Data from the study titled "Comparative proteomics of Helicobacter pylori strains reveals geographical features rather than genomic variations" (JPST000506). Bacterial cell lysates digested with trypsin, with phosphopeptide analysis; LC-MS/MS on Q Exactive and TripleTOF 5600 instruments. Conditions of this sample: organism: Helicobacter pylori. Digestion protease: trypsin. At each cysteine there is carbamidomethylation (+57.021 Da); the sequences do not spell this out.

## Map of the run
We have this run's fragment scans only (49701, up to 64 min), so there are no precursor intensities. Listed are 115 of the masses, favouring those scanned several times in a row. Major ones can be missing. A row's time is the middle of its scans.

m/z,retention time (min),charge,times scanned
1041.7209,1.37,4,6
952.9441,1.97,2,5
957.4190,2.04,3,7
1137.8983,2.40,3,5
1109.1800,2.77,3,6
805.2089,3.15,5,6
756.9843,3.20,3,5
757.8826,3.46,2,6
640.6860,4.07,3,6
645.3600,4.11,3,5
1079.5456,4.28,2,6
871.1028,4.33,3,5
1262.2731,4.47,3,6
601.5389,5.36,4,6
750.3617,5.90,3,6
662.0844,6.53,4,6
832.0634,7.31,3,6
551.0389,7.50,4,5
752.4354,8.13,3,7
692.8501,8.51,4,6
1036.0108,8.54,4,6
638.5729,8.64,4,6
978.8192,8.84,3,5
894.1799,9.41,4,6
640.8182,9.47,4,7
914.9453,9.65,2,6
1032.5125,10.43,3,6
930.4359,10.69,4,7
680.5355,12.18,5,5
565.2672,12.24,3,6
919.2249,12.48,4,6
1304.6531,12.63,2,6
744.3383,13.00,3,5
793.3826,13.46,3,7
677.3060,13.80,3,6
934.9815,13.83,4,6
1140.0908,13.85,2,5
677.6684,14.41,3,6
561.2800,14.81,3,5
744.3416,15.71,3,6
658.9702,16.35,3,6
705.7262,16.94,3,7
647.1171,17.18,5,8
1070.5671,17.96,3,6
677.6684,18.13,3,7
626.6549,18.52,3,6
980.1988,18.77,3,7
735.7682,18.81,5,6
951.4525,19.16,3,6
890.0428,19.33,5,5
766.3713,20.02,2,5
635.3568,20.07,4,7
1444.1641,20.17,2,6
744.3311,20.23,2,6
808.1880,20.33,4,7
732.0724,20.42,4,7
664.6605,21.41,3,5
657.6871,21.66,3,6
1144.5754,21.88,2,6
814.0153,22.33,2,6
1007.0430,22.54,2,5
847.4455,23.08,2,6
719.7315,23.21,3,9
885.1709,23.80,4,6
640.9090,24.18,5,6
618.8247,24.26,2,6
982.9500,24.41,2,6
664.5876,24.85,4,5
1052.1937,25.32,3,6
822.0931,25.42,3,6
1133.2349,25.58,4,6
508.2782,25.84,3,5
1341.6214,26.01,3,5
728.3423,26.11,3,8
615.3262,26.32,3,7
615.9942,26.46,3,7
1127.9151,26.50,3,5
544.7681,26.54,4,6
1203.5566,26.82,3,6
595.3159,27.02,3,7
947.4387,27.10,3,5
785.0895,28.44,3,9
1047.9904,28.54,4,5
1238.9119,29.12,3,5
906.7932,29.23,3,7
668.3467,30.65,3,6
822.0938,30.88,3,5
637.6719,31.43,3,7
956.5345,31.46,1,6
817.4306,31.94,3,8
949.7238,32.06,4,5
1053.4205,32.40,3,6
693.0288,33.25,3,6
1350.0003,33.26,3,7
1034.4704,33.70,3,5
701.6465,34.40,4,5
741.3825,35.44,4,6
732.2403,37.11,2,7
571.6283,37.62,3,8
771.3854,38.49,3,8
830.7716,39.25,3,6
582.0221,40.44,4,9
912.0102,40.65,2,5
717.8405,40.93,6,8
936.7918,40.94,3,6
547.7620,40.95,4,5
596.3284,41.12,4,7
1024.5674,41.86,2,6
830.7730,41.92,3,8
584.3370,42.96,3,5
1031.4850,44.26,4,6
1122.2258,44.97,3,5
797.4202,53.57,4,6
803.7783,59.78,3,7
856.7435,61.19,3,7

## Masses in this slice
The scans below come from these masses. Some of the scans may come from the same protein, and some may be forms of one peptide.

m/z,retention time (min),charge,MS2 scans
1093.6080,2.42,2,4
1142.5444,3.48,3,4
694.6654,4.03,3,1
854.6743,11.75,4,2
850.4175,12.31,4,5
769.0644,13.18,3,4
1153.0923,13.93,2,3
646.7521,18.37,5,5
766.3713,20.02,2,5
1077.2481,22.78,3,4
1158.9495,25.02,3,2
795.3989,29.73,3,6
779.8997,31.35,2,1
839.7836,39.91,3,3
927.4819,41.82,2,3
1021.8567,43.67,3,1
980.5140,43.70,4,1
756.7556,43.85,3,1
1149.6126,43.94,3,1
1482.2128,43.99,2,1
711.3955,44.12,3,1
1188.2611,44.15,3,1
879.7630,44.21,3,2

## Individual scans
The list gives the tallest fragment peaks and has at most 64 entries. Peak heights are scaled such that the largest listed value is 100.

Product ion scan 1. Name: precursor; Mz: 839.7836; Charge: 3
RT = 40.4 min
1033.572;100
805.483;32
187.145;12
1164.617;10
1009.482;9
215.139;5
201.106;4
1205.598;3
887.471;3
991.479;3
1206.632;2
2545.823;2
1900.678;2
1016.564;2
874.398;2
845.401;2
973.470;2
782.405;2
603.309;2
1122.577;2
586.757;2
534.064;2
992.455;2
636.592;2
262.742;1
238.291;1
Peptide: TLTSSFESGVITLM(ox)PMPSFTLIK via the M+1 peak 90%
From: Fumarate reductase iron-sulfur subunit (HGK51_00885, A0A086RSG6)
Explained peaks:
y3++: 187.145
b2: 215.139
y7: 805.483
b10-H2O: 991.479
b10: 1009.482
y9-NH3: 1016.564
y9: 1033.572
b11: 1122.577
b12-H2O: 1205.598

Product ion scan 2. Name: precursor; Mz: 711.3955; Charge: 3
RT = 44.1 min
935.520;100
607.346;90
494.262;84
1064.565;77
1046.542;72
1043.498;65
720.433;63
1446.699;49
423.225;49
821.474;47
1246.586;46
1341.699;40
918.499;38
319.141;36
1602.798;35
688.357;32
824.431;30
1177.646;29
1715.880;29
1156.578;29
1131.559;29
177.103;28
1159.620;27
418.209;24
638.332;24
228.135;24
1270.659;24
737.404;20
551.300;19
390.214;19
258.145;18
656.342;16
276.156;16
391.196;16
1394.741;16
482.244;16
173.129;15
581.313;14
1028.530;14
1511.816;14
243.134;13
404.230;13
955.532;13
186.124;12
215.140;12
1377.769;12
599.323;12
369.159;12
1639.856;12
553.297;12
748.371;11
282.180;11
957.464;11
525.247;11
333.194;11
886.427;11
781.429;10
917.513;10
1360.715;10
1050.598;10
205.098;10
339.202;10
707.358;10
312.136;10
Peptide: GVGPMTIVSLLENTLIAFEK 99%
From: Bifunctional protein FolD (folD, A0A7K1P0P8)
Explained peaks:
a3: 186.124
int TI: 215.140
int LE: 243.134
y2-H2O: 258.145
y2: 276.156
y3: 423.225
y4: 494.262
b6-H2O: 525.247
y5: 607.346
b7-H2O: 638.332
b7: 656.342
y6: 720.433
b8-H2O: 737.404
y7: 821.474
b9-H2O: 824.431
y8-H2O: 917.513
y8-NH3: 918.499
y8: 935.520
b10: 955.532
y9-H2O: 1046.542
b11-H2O: 1050.598
y9: 1064.565
y10: 1177.646
y12: 1377.769
b14-H2O: 1394.741
Probably mixed in: GFNVIGVSIDSEQVHFAWK [z=3] - b2 205.098, b3 319.141, y2 333.194, y3 404.230, b4 418.209, y4 551.300, y5 688.357, y9 1131.559, y10 1246.586, y12 1446.699, y14 1602.798, y15 1715.880

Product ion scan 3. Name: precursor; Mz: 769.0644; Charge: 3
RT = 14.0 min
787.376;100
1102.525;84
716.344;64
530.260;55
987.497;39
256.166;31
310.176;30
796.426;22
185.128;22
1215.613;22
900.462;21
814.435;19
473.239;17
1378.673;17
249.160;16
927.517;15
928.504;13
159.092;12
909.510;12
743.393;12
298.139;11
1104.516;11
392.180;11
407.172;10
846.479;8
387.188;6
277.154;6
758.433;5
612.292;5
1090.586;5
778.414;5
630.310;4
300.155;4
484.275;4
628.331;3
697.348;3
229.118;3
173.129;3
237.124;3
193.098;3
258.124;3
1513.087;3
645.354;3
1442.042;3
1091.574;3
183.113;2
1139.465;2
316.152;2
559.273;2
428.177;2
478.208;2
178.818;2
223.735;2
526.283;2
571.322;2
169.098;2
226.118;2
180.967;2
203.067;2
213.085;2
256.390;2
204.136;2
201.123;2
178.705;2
Peptide: ALALDSGSVLYLDSLAWGYYK 99%
From: ATP-dependent nuclease subunit B (HK440_02265, A0AAE7DTI2)
Explained peaks:
imm W: 159.092
int SL-CO: 173.129
int SL-H2O: 183.113
b2: 185.128
int SL: 201.123
int DS: 203.067
int LD: 229.118
y3++: 237.124
int LY-CO: 249.160
b3: 256.166
int AW: 258.124
int LY: 277.154
int LDS-H2O: 298.139
int ALD: 300.155
y2: 310.176
int LDS: 316.152
int ALDS: 387.188
int YLD: 392.180
int WGY: 407.172
y3: 473.239
int AWGY: 478.208
b5: 484.275
y4: 530.260
b7: 628.331
b8-H2O: 697.348
y5: 716.344
y6: 787.376
b9-H2O: 796.426
b9: 814.435
y7: 900.462
b10-H2O: 909.510
b10: 927.517
y8: 987.497
b11: 1090.586
y9: 1102.525
y10: 1215.613
y11: 1378.673

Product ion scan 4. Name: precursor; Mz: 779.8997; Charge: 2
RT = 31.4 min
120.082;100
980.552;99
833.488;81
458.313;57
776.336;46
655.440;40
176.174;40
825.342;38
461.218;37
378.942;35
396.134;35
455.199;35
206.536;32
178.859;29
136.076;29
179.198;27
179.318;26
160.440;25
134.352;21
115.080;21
Peptide: DTSFQFLFDLGIR 90%
From: Outer membrane protein (BIZ48_06980, A0A1Q9JBZ5)
Explained peaks:
imm F: 120.082
y4: 458.313
y7: 833.488
y8: 980.552

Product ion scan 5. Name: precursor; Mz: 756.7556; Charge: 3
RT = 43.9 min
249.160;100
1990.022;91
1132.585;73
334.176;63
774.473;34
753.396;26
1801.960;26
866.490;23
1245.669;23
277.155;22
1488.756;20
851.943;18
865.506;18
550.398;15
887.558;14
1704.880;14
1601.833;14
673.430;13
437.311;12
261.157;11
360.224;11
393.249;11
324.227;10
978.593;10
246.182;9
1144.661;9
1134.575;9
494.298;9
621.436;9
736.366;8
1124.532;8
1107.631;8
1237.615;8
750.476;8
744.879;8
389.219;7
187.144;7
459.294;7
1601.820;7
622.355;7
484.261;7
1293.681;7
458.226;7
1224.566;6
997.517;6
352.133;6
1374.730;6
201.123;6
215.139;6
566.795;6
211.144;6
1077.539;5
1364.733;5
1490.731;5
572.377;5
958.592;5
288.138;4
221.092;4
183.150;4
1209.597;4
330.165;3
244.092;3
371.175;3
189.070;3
Peptide: IPMILVLGNEEVETEILSIR 60%
From: Threonine--tRNA ligase (thrS, P56071), if the peptide is right
Explained peaks:
a2: 183.150
b2: 211.144
y13-NH3++: 736.366
y13++: 744.879
y13: 1488.756
y14: 1601.833

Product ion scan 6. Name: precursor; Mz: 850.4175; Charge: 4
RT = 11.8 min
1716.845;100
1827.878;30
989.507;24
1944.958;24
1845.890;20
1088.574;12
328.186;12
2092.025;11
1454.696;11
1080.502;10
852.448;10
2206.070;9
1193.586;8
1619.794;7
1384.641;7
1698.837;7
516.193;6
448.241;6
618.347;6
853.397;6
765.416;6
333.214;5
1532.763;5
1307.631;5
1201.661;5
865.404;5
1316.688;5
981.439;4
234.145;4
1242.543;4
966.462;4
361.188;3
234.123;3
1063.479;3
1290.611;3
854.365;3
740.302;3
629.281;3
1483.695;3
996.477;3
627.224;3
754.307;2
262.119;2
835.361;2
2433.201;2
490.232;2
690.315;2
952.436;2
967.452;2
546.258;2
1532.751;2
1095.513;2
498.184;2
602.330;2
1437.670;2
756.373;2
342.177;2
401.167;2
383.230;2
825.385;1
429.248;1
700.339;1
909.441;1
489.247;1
Peptide: none found

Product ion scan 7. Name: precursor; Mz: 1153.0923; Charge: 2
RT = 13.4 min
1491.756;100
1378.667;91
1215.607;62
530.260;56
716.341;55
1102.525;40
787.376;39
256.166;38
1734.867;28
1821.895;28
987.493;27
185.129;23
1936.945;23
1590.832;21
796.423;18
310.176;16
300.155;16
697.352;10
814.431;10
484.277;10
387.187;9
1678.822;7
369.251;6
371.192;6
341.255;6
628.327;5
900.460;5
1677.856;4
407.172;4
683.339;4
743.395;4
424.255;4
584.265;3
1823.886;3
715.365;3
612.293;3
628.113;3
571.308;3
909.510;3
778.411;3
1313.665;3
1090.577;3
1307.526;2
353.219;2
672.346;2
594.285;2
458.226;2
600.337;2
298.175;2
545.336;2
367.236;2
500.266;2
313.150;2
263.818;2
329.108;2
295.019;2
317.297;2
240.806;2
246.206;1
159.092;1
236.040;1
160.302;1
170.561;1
The same neutral mass as scan 3, in a different charge state. The peaks in common include that scan's y4, y5, y6, y7, y8, y9, y10 and y11.
Peptide: ALALDSGSVLYLDSLAWGYYK 99%
From: ATP-dependent nuclease subunit B (HK440_02265, A0AAE7DTI2)
Explained peaks:
imm W: 159.092
b2: 185.129
b3: 256.166
int ALD: 300.155
y2: 310.176
a4: 341.255
b4: 369.251
int ALDS: 387.187
int WGY: 407.172
b5: 484.277
y4: 530.260
b6: 571.308
a7: 600.337
b7: 628.327
b8-H2O: 697.352
b8: 715.365
y5: 716.341
y6: 787.376
b9-H2O: 796.423
b9: 814.431
y7: 900.460
b10-H2O: 909.510
y8: 987.493
b11: 1090.577
y9: 1102.525
y10: 1215.607
y11: 1378.667
y12: 1491.756
y13: 1590.832
y14: 1677.856
y15: 1734.867
y16: 1821.895
y17: 1936.945

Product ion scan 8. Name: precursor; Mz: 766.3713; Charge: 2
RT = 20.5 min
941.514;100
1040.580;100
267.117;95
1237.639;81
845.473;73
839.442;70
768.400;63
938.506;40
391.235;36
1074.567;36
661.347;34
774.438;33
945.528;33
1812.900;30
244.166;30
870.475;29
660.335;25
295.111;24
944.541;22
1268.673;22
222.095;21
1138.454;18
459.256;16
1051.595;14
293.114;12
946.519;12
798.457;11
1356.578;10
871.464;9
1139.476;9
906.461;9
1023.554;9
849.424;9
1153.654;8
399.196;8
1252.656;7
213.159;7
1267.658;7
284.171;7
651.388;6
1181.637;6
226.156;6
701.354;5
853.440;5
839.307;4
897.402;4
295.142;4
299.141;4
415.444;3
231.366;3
Peptide: MYYEFFFIFPK 99%
From: Ribosomal protein L11 methyltransferase (prmA, A0A7K1NYS3)
Explained peaks:
y2-H2O: 226.156
y2: 244.166
a2: 267.117
b2: 295.111
y3: 391.235
y5: 651.388
y6: 798.457
y7: 945.528
y8: 1074.567
y9: 1237.639
Probably mixed in: APYTNLPIAVLVNGGSASASEIVAGALQDHK [z=4] - y2 284.171, b6 660.335, y7 768.400, y8 839.442, b8 870.475, y9 938.506, b9 941.514, b10 1040.580, y10 1051.595

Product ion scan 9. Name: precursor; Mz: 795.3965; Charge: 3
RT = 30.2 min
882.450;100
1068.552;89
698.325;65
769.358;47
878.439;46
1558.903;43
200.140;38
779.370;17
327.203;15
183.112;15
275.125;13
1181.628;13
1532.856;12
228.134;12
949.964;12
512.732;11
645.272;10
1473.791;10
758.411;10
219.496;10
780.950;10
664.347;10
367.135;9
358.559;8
Peptide: no confident match

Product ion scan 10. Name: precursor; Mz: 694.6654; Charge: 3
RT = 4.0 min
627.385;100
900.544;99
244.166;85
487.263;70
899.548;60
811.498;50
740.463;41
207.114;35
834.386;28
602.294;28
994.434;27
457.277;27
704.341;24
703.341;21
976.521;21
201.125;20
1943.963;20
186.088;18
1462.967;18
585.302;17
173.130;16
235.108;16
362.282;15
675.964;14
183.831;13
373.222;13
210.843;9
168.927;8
Peptide: ANFGVLIIMECMTDNPTR 90%
From: Probable transcriptional regulatory protein HP_0162 (HP_0162, O24970) (or a close relative)
Explained peaks:
b2: 186.088
y3: 373.222
y4: 487.263
b6-NH3: 585.302
y5: 602.294
y6: 703.341
y7: 834.386

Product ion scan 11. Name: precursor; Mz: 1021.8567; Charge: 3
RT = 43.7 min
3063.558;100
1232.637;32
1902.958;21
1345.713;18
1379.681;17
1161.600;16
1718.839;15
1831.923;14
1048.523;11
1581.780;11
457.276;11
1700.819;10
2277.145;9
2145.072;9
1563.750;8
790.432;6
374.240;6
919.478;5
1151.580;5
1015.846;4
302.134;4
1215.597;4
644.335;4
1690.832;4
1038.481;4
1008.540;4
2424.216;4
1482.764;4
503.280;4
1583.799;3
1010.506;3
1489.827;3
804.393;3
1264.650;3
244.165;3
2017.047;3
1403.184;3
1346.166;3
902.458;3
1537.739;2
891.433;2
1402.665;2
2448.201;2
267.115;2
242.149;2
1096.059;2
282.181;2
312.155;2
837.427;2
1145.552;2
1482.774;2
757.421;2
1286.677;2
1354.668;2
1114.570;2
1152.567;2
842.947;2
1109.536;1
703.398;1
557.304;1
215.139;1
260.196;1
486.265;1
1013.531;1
Peptide: ERELFESFLLDTTHLALEESSLENLK 98%
From: Ribosomal protein L11 methyltransferase (prmA, A0A7K1NYS3)
Explained peaks:
y2: 260.196
y3: 374.240
y4-NH3: 486.265
y4: 503.280
y6: 703.398
y7: 790.432
b6: 804.393
y15++: 842.947
b7: 891.433
y8-NH3: 902.458
y8: 919.478
b17++: 1008.540
y18++: 1013.531
precursor-H2O+++: 1015.846
b8: 1038.481
y9: 1048.523
b9: 1151.580
y10: 1161.600
y11-NH3: 1215.597
y11: 1232.637
b10: 1264.650
y12: 1345.713
b11: 1379.681
b24++: 1402.665
y13: 1482.774
b13-H2O: 1563.750
b13: 1581.780
y14: 1583.799
b14-H2O: 1700.819
b14: 1718.839
b15: 1831.923
b16: 1902.958
b18: 2145.072
b21: 2448.201
precursor: 3063.558

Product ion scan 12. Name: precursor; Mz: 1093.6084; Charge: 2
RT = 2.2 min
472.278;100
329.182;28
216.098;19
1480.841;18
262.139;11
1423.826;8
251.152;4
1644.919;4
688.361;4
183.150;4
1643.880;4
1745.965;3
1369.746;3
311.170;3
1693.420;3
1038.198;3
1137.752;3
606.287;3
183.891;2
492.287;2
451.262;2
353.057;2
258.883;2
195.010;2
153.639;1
Peptide: TNLLTYGGGGDLIVNLIPLDK 90%
From: Outer membrane beta-barrel protein (B0X56_08200, A0A1A9GTB0)
Explained peaks:
b2: 216.098
y2: 262.139
b3-H2O: 311.170
b3: 329.182
y4: 472.278
b6-H2O: 688.361
y14: 1423.826
y15: 1480.841

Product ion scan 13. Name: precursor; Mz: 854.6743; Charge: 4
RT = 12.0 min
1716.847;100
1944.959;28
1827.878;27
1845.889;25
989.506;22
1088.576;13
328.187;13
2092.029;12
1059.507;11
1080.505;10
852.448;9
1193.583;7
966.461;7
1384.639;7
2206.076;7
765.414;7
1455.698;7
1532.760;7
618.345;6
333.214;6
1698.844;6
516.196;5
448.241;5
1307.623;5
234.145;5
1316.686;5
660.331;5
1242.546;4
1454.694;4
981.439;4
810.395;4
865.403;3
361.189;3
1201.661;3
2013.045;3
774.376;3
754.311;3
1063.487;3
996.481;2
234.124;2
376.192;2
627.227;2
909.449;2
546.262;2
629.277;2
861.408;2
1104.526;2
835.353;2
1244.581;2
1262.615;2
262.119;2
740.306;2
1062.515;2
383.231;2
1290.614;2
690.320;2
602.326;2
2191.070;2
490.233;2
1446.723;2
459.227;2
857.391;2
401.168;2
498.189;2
Peptide: VIDMSSGYLNLNFVEPSSEDIVHSFGVDVSR via the M+3 peak 80%
From: a variant or close relative of Neuraminyllactose-binding hemagglutinin (HPATCC43504_01196, A0AAD1G3T1), if the peptide is right
Explained peaks:
b3: 328.187
b4: 459.227
b5: 546.262
b7: 690.320
b8-H2O: 835.353
y16-NH3++: 857.391
b9: 966.461
b10-NH3: 1063.487
b10: 1080.505
b11: 1193.583
b12-NH3: 1290.614
b12: 1307.623
b13: 1454.694
b13 13C: 1455.698

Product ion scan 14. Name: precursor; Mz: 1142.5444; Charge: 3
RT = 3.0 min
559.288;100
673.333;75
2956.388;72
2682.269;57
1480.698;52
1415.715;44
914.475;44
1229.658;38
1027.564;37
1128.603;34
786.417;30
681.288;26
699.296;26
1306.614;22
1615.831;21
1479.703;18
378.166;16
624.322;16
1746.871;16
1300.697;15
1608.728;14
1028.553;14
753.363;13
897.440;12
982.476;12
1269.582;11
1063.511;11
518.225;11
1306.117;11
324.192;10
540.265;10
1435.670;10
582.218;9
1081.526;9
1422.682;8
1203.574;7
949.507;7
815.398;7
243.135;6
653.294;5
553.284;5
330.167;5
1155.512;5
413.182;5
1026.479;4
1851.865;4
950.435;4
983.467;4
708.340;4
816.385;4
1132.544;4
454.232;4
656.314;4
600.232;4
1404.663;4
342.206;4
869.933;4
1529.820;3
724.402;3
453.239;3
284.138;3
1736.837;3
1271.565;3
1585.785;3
Peptide: EVLESWANAEWFLNKEPLNECIEACVFK 90%
From: Aconitate hydratase B (acnB, P56418)
Explained peaks:
b3-H2O: 324.192
b3: 342.206
b4-H2O: 453.239
b5-H2O: 540.265
y4: 553.284
y5: 624.322
y6: 753.363
b7: 815.398
y16++: 982.476
y8: 1026.479
y9: 1155.512
y10: 1269.582
y21++: 1306.117
y21++ 13C: 1306.614
y12: 1479.703
y13: 1608.728
y14: 1736.837
y22: 2682.269

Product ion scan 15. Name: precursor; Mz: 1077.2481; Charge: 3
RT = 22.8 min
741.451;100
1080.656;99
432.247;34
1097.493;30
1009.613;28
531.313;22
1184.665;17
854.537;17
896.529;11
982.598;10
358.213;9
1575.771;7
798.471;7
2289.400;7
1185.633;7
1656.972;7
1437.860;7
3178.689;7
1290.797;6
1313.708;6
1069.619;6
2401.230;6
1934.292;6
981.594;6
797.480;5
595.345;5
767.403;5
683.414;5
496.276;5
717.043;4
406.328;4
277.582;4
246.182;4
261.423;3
Peptide: RSGGIVIGGVIAPIFFATCEDSGALPIVADVK 90%
From: Aconitate hydratase B (acnB, P56418)
Explained peaks:
y2: 246.182
int PIF: 358.213
y4: 432.247
int PIVAD: 496.276
y5: 531.313
int PIVADV: 595.345
b7: 683.414
y7: 741.451
y8: 854.537
b10: 896.529
y10: 982.598
b11: 1009.613
y11: 1069.619
b12: 1080.656
y12: 1184.665
b14: 1290.797
y13: 1313.708
b15: 1437.860

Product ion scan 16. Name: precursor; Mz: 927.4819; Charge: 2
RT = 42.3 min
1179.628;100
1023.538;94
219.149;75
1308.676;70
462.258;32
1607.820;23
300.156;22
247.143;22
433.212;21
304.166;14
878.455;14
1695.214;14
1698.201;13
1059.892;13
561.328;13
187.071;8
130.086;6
Peptide: FVGEIEGVSFIDVSVEK 99%
From: COP-associated protein (copP, Q48271)
Explained peaks:
y1-NH3: 130.086
int GE: 187.071
a2: 219.149
b2: 247.143
int GEI: 300.156
b3: 304.166
b4: 433.212
y4: 462.258
y5: 561.328
y9: 1023.538
y11: 1179.628
y12: 1308.676
y15: 1607.820

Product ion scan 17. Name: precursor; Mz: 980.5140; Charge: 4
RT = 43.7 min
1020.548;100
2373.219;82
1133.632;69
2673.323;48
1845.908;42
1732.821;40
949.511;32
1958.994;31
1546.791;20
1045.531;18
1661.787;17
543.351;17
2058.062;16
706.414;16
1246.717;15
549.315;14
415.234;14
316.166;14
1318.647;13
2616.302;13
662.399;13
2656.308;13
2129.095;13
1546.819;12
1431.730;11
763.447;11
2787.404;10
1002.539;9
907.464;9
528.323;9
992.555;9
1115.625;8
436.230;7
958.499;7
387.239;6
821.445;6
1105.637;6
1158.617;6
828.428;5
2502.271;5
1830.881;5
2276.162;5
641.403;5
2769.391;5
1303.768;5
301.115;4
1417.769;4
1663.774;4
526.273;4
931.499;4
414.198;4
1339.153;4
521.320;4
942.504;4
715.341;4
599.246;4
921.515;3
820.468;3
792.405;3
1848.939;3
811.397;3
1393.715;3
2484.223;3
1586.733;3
Peptide: GLGHAILTGEALIGNEPFAVILADDLCISHDYPSVLK 99%
From: UTP--glucose-1-phosphate uridylyltransferase (gtaB, A0AAD1DAV9)
Explained peaks:
int GNE: 301.115
int PFA: 316.166
int IGNE: 414.198
int PFAV: 415.234
b5: 436.230
a6: 521.320
y5: 543.351
b6: 549.315
int PFAVIL: 641.403
b7: 662.399
y6: 706.414
b8: 763.447
b9: 820.468
y7: 821.445
a10: 921.515
b19++: 931.499
b10: 949.511
y8: 958.499
a11: 992.555
b11-H2O: 1002.539
b11: 1020.548
y9: 1045.531
a12: 1105.637
b12-H2O: 1115.625
b12: 1133.632
y10: 1158.617
b13: 1246.717
y11: 1318.647
y25++: 1393.715
b15: 1417.769
y12: 1431.730
b16: 1546.819
y14: 1661.787
y15: 1732.821
y16: 1845.908
y17: 1958.994
y18: 2058.062
y19: 2129.095
y20: 2276.162
y21: 2373.219
y22: 2502.271
y23: 2616.302
y24-NH3: 2656.308
y24: 2673.323
y25-NH3: 2769.391

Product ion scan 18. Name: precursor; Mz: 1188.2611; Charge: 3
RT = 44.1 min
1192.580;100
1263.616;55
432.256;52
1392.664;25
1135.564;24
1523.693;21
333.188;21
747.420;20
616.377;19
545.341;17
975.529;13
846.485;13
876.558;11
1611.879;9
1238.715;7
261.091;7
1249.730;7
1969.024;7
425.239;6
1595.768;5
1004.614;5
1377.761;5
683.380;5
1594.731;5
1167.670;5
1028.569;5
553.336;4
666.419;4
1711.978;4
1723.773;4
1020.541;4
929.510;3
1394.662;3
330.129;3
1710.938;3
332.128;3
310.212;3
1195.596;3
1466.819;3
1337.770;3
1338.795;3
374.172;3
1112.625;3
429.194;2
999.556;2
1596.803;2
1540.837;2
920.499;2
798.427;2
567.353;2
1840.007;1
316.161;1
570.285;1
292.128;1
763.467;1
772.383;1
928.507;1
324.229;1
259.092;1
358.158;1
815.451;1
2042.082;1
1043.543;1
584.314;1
Peptide: EMLPIVDKPLIQYAVEEAMEAGCEVMAIVTGR 99%
From: UTP--glucose-1-phosphate uridylyltransferase (gtaB, A0AAD1DAV9)
Explained peaks:
int EE: 259.092
b2: 261.091
int QY: 292.128
int PIV: 310.212
y3-NH3: 316.161
int LPI: 324.229
int EEA: 330.129
int EAM: 332.128
y3: 333.188
int VEE: 358.158
b3: 374.172
int PIVD: 425.239
int AVEE: 429.194
y4: 432.256
y5: 545.341
int PIVDK: 553.336
b5: 584.314
y6: 616.377
b6: 683.380
y7: 747.420
y8: 846.485
b16++: 920.499
y9: 975.529
b18++: 1020.541
y10: 1135.564
y11: 1192.580
b11: 1249.730
y12: 1263.616
b12: 1377.761
y13: 1392.664
y14: 1523.693
b13: 1540.837
y15: 1594.731
b14: 1611.879
b15: 1710.938
y16: 1723.773
b16: 1840.007
b17: 1969.024

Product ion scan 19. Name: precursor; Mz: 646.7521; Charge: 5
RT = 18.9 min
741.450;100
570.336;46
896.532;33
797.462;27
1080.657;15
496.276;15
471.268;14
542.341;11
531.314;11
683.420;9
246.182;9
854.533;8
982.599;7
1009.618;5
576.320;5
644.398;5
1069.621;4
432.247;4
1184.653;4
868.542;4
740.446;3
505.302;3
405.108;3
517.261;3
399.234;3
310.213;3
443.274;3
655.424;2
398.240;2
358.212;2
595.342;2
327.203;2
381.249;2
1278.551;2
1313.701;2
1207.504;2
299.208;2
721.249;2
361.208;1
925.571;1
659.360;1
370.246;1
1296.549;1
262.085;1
The same neutral mass as scan 15, at another charge, but 4 min earlier. The peaks in common include that scan's y4, y5, y7, y8, y10, y11, y12 and y13.
Peptide: RSGGIVIGGVIAPIFFATCEDSGALPIVADVK 99%
From: Aconitate hydratase B (acnB, P56418)
Explained peaks:
y2: 246.182
int TC: 262.085
int PIV: 310.213
int GGIV: 327.203
int PIF: 358.212
y3: 361.208
int VIAP: 381.249
b9++: 399.234
int CED: 405.108
y4: 432.247
a5: 443.274
b5: 471.268
int PIVAD: 496.276
y5: 531.314
a6: 542.341
b6: 570.336
int PIFFA: 576.320
int PIVADV: 595.342
y6: 644.398
a7: 655.424
b7: 683.420
b8: 740.446
y7: 741.450
b9: 797.462
y8: 854.533
a10: 868.542
b10: 896.532
y9: 925.571
y10: 982.599
b11: 1009.618
y11: 1069.621
b12: 1080.657
y12: 1184.653
y13: 1313.701

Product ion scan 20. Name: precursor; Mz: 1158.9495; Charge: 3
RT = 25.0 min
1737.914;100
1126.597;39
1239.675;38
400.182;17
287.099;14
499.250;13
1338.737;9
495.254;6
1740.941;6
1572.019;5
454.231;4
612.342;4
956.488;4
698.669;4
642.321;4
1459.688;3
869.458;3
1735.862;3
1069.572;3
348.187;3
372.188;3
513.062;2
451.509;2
Peptide: ILIGLFLSFLSM(ox)EAGERVYAIFNVQAVQDSK 60%
From: Efflux transporter periplasmic adaptor subunit (C2R92_08160, A0A2T6SKH9), if the peptide is right
Explained peaks:
y15++: 869.458
b19-H2O++: 1069.572
b16: 1737.914

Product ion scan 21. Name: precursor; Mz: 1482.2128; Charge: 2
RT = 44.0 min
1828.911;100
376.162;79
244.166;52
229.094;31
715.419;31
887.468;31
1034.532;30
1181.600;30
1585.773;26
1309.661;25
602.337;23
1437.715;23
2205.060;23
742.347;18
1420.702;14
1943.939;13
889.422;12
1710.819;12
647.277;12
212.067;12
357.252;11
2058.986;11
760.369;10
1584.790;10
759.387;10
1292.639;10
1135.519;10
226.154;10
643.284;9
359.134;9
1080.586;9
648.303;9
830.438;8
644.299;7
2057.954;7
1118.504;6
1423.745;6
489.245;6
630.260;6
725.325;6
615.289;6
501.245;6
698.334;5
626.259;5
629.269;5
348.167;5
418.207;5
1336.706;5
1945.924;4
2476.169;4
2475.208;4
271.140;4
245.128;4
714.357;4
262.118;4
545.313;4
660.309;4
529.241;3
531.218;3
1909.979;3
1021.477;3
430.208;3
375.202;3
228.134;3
Peptide: NNFIGGGVFNDPFFQQFFGDLGGMIPK 99%
From: HtrA (htrA, A0A5P6A7M4)
Explained peaks:
b2-NH3: 212.067
y2-H2O: 226.154
int IGG: 228.134
b2: 229.094
y2: 244.166
int PF: 245.128
int NF: 262.118
int GGGV: 271.140
a3: 348.167
y3: 357.252
b3-NH3: 359.134
int NFI: 375.202
b3: 376.162
int GVFN: 418.207
b4: 489.245
b5-NH3: 529.241
y5: 545.313
y6: 602.337
b7-NH3: 643.284
b7: 660.309
y7: 715.419
b8-NH3: 742.347
b8: 759.387
y8: 830.438
y9: 887.468
b9-NH3: 889.422
y10: 1034.532
b11-NH3: 1118.504
b11: 1135.519
y11: 1181.600
y12-NH3: 1292.639
y12: 1309.661
y13-NH3: 1420.702
y13: 1437.715
y14: 1584.790
y16: 1828.911
y17: 1943.939
y18: 2057.954
b18-H2O: 2058.986
y19: 2205.060
y23: 2475.208
b23: 2476.169

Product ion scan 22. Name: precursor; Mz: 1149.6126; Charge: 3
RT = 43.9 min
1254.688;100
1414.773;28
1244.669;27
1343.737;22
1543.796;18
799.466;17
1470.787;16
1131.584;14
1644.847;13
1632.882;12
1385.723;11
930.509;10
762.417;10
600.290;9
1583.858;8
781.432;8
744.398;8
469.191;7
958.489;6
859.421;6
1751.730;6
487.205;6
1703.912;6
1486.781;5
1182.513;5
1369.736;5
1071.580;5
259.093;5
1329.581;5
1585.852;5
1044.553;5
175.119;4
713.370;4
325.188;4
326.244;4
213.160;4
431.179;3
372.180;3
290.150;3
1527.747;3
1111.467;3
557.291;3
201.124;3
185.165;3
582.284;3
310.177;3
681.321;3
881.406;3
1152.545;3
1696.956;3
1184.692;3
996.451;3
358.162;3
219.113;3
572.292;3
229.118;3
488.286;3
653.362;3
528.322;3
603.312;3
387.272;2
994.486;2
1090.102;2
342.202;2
Peptide: FPLGISFPAGSGLVAFAAVTGTMPLNMPESVLVR 98%
From: Aconitate hydratase B (acnB, P56418)
Explained peaks:
y1: 175.119
int LV-CO: 185.165
int IS: 201.124
int LV: 213.160
int AF: 219.113
int AFA: 290.150
int PLN: 325.188
y3: 387.272
b5: 528.322
b7: 762.417
y7: 799.466
b9: 930.509
y9: 1044.553
b12: 1131.584
b13: 1244.669
y11: 1254.688
b14: 1343.737
y12: 1385.723
b15: 1414.773
y13: 1486.781
y14: 1543.796
b17: 1632.882
y15: 1644.847
b18: 1703.912

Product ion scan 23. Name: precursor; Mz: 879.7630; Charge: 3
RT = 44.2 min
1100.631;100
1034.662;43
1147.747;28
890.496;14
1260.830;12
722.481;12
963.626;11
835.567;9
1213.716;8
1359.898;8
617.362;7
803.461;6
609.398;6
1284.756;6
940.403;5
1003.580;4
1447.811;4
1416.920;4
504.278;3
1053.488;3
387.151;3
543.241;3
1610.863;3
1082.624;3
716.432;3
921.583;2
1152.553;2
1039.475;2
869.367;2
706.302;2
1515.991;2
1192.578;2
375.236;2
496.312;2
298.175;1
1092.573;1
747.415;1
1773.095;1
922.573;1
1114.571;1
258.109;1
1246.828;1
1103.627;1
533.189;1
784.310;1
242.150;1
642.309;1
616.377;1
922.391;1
Relative to scan 18, the neutral mass is about 925.49 Da lighter. Recurring here: scan 18's y6, y7 and y11.
Peptide: PLIQYAVEEAMEAGCEVMAIVTGR 60%
From: UTP--glucose-1-phosphate uridylyltransferase (gtaB, A0AAD1DAV9), if the peptide is right
Explained peaks:
y6: 616.377
y7: 747.415
b10: 1114.571
y11: 1192.578

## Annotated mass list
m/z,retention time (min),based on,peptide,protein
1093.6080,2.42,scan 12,TNLLTYGGGGDLIVNLIPLDK,Outer membrane beta-barrel protein (A0A1A9GTB0)
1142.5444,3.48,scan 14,EVLESWANAEWFLNKEPLNECIEACVFK,acnB
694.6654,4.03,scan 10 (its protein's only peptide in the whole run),ANFGVLIIMECMTDNPTR,HP_0162 (or a close relative) (rests on one peptide)
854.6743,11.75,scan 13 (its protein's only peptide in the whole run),VIDMSSGYLNLNFVEPSSEDIVHSFGVDVSR via the M+3 peak (uncertain),"a variant or close relative of Neuraminyllactose-binding hemagglutinin (A0AAD1G3T1), if the peptide is right (rests on one peptide)"
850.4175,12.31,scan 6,unknown,-
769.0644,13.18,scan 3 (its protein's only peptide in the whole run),ALALDSGSVLYLDSLAWGYYK,ATP-dependent nuclease subunit B (A0AAE7DTI2) (rests on one peptide)
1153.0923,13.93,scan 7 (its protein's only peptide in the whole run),ALALDSGSVLYLDSLAWGYYK,ATP-dependent nuclease subunit B (A0AAE7DTI2) (rests on one peptide)
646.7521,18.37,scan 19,RSGGIVIGGVIAPIFFATCEDSGALPIVADVK,acnB
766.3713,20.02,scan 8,MYYEFFFIFPK,prmA
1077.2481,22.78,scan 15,RSGGIVIGGVIAPIFFATCEDSGALPIVADVK,acnB
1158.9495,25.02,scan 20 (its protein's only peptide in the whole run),ILIGLFLSFLSM(ox)EAGERVYAIFNVQAVQDSK (uncertain),"Efflux transporter periplasmic adaptor subunit (A0A2T6SKH9), if the peptide is right (rests on one peptide)"
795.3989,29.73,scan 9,unknown,-
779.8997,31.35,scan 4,DTSFQFLFDLGIR,Outer membrane protein (A0A1Q9JBZ5)
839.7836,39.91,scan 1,TLTSSFESGVITLM(ox)PMPSFTLIK via the M+1 peak,Fumarate reductase iron-sulfur subunit (A0A086RSG6)
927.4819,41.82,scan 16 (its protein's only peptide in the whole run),FVGEIEGVSFIDVSVEK,copP (rests on one peptide)
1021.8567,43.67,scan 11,ERELFESFLLDTTHLALEESSLENLK,prmA
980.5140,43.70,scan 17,GLGHAILTGEALIGNEPFAVILADDLCISHDYPSVLK,gtaB
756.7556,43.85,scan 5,IPMILVLGNEEVETEILSIR (uncertain),"thrS, if the peptide is right"
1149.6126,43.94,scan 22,FPLGISFPAGSGLVAFAAVTGTMPLNMPESVLVR,acnB
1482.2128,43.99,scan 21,NNFIGGGVFNDPFFQQFFGDLGGMIPK,htrA
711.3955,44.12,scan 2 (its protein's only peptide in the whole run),GVGPMTIVSLLENTLIAFEK,folD (rests on one peptide)
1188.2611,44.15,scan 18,EMLPIVDKPLIQYAVEEAMEAGCEVMAIVTGR,gtaB
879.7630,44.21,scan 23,PLIQYAVEEAMEAGCEVMAIVTGR (uncertain),"gtaB, if the peptide is right"

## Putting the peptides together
- Scans 8 and 11: 2 peptides of Ribosomal protein L11 methyltransferase (prmA, A0A7K1NYS3). These scans cover residues 5-41 of its 329 residues.
- Scans 14, 15, 19 and 22: 3 peptides of Aconitate hydratase B (acnB, P56418). These scans cover residues 148-175, 261-292 and 493-526 of its 852 residues.
- Scans 17 and 18: 2 peptides of UTP--glucose-1-phosphate uridylyltransferase (gtaB, A0AAD1DAV9). These scans cover residues 26-57 and 107-143 of its 273 residues. Scan 23 may belong here too.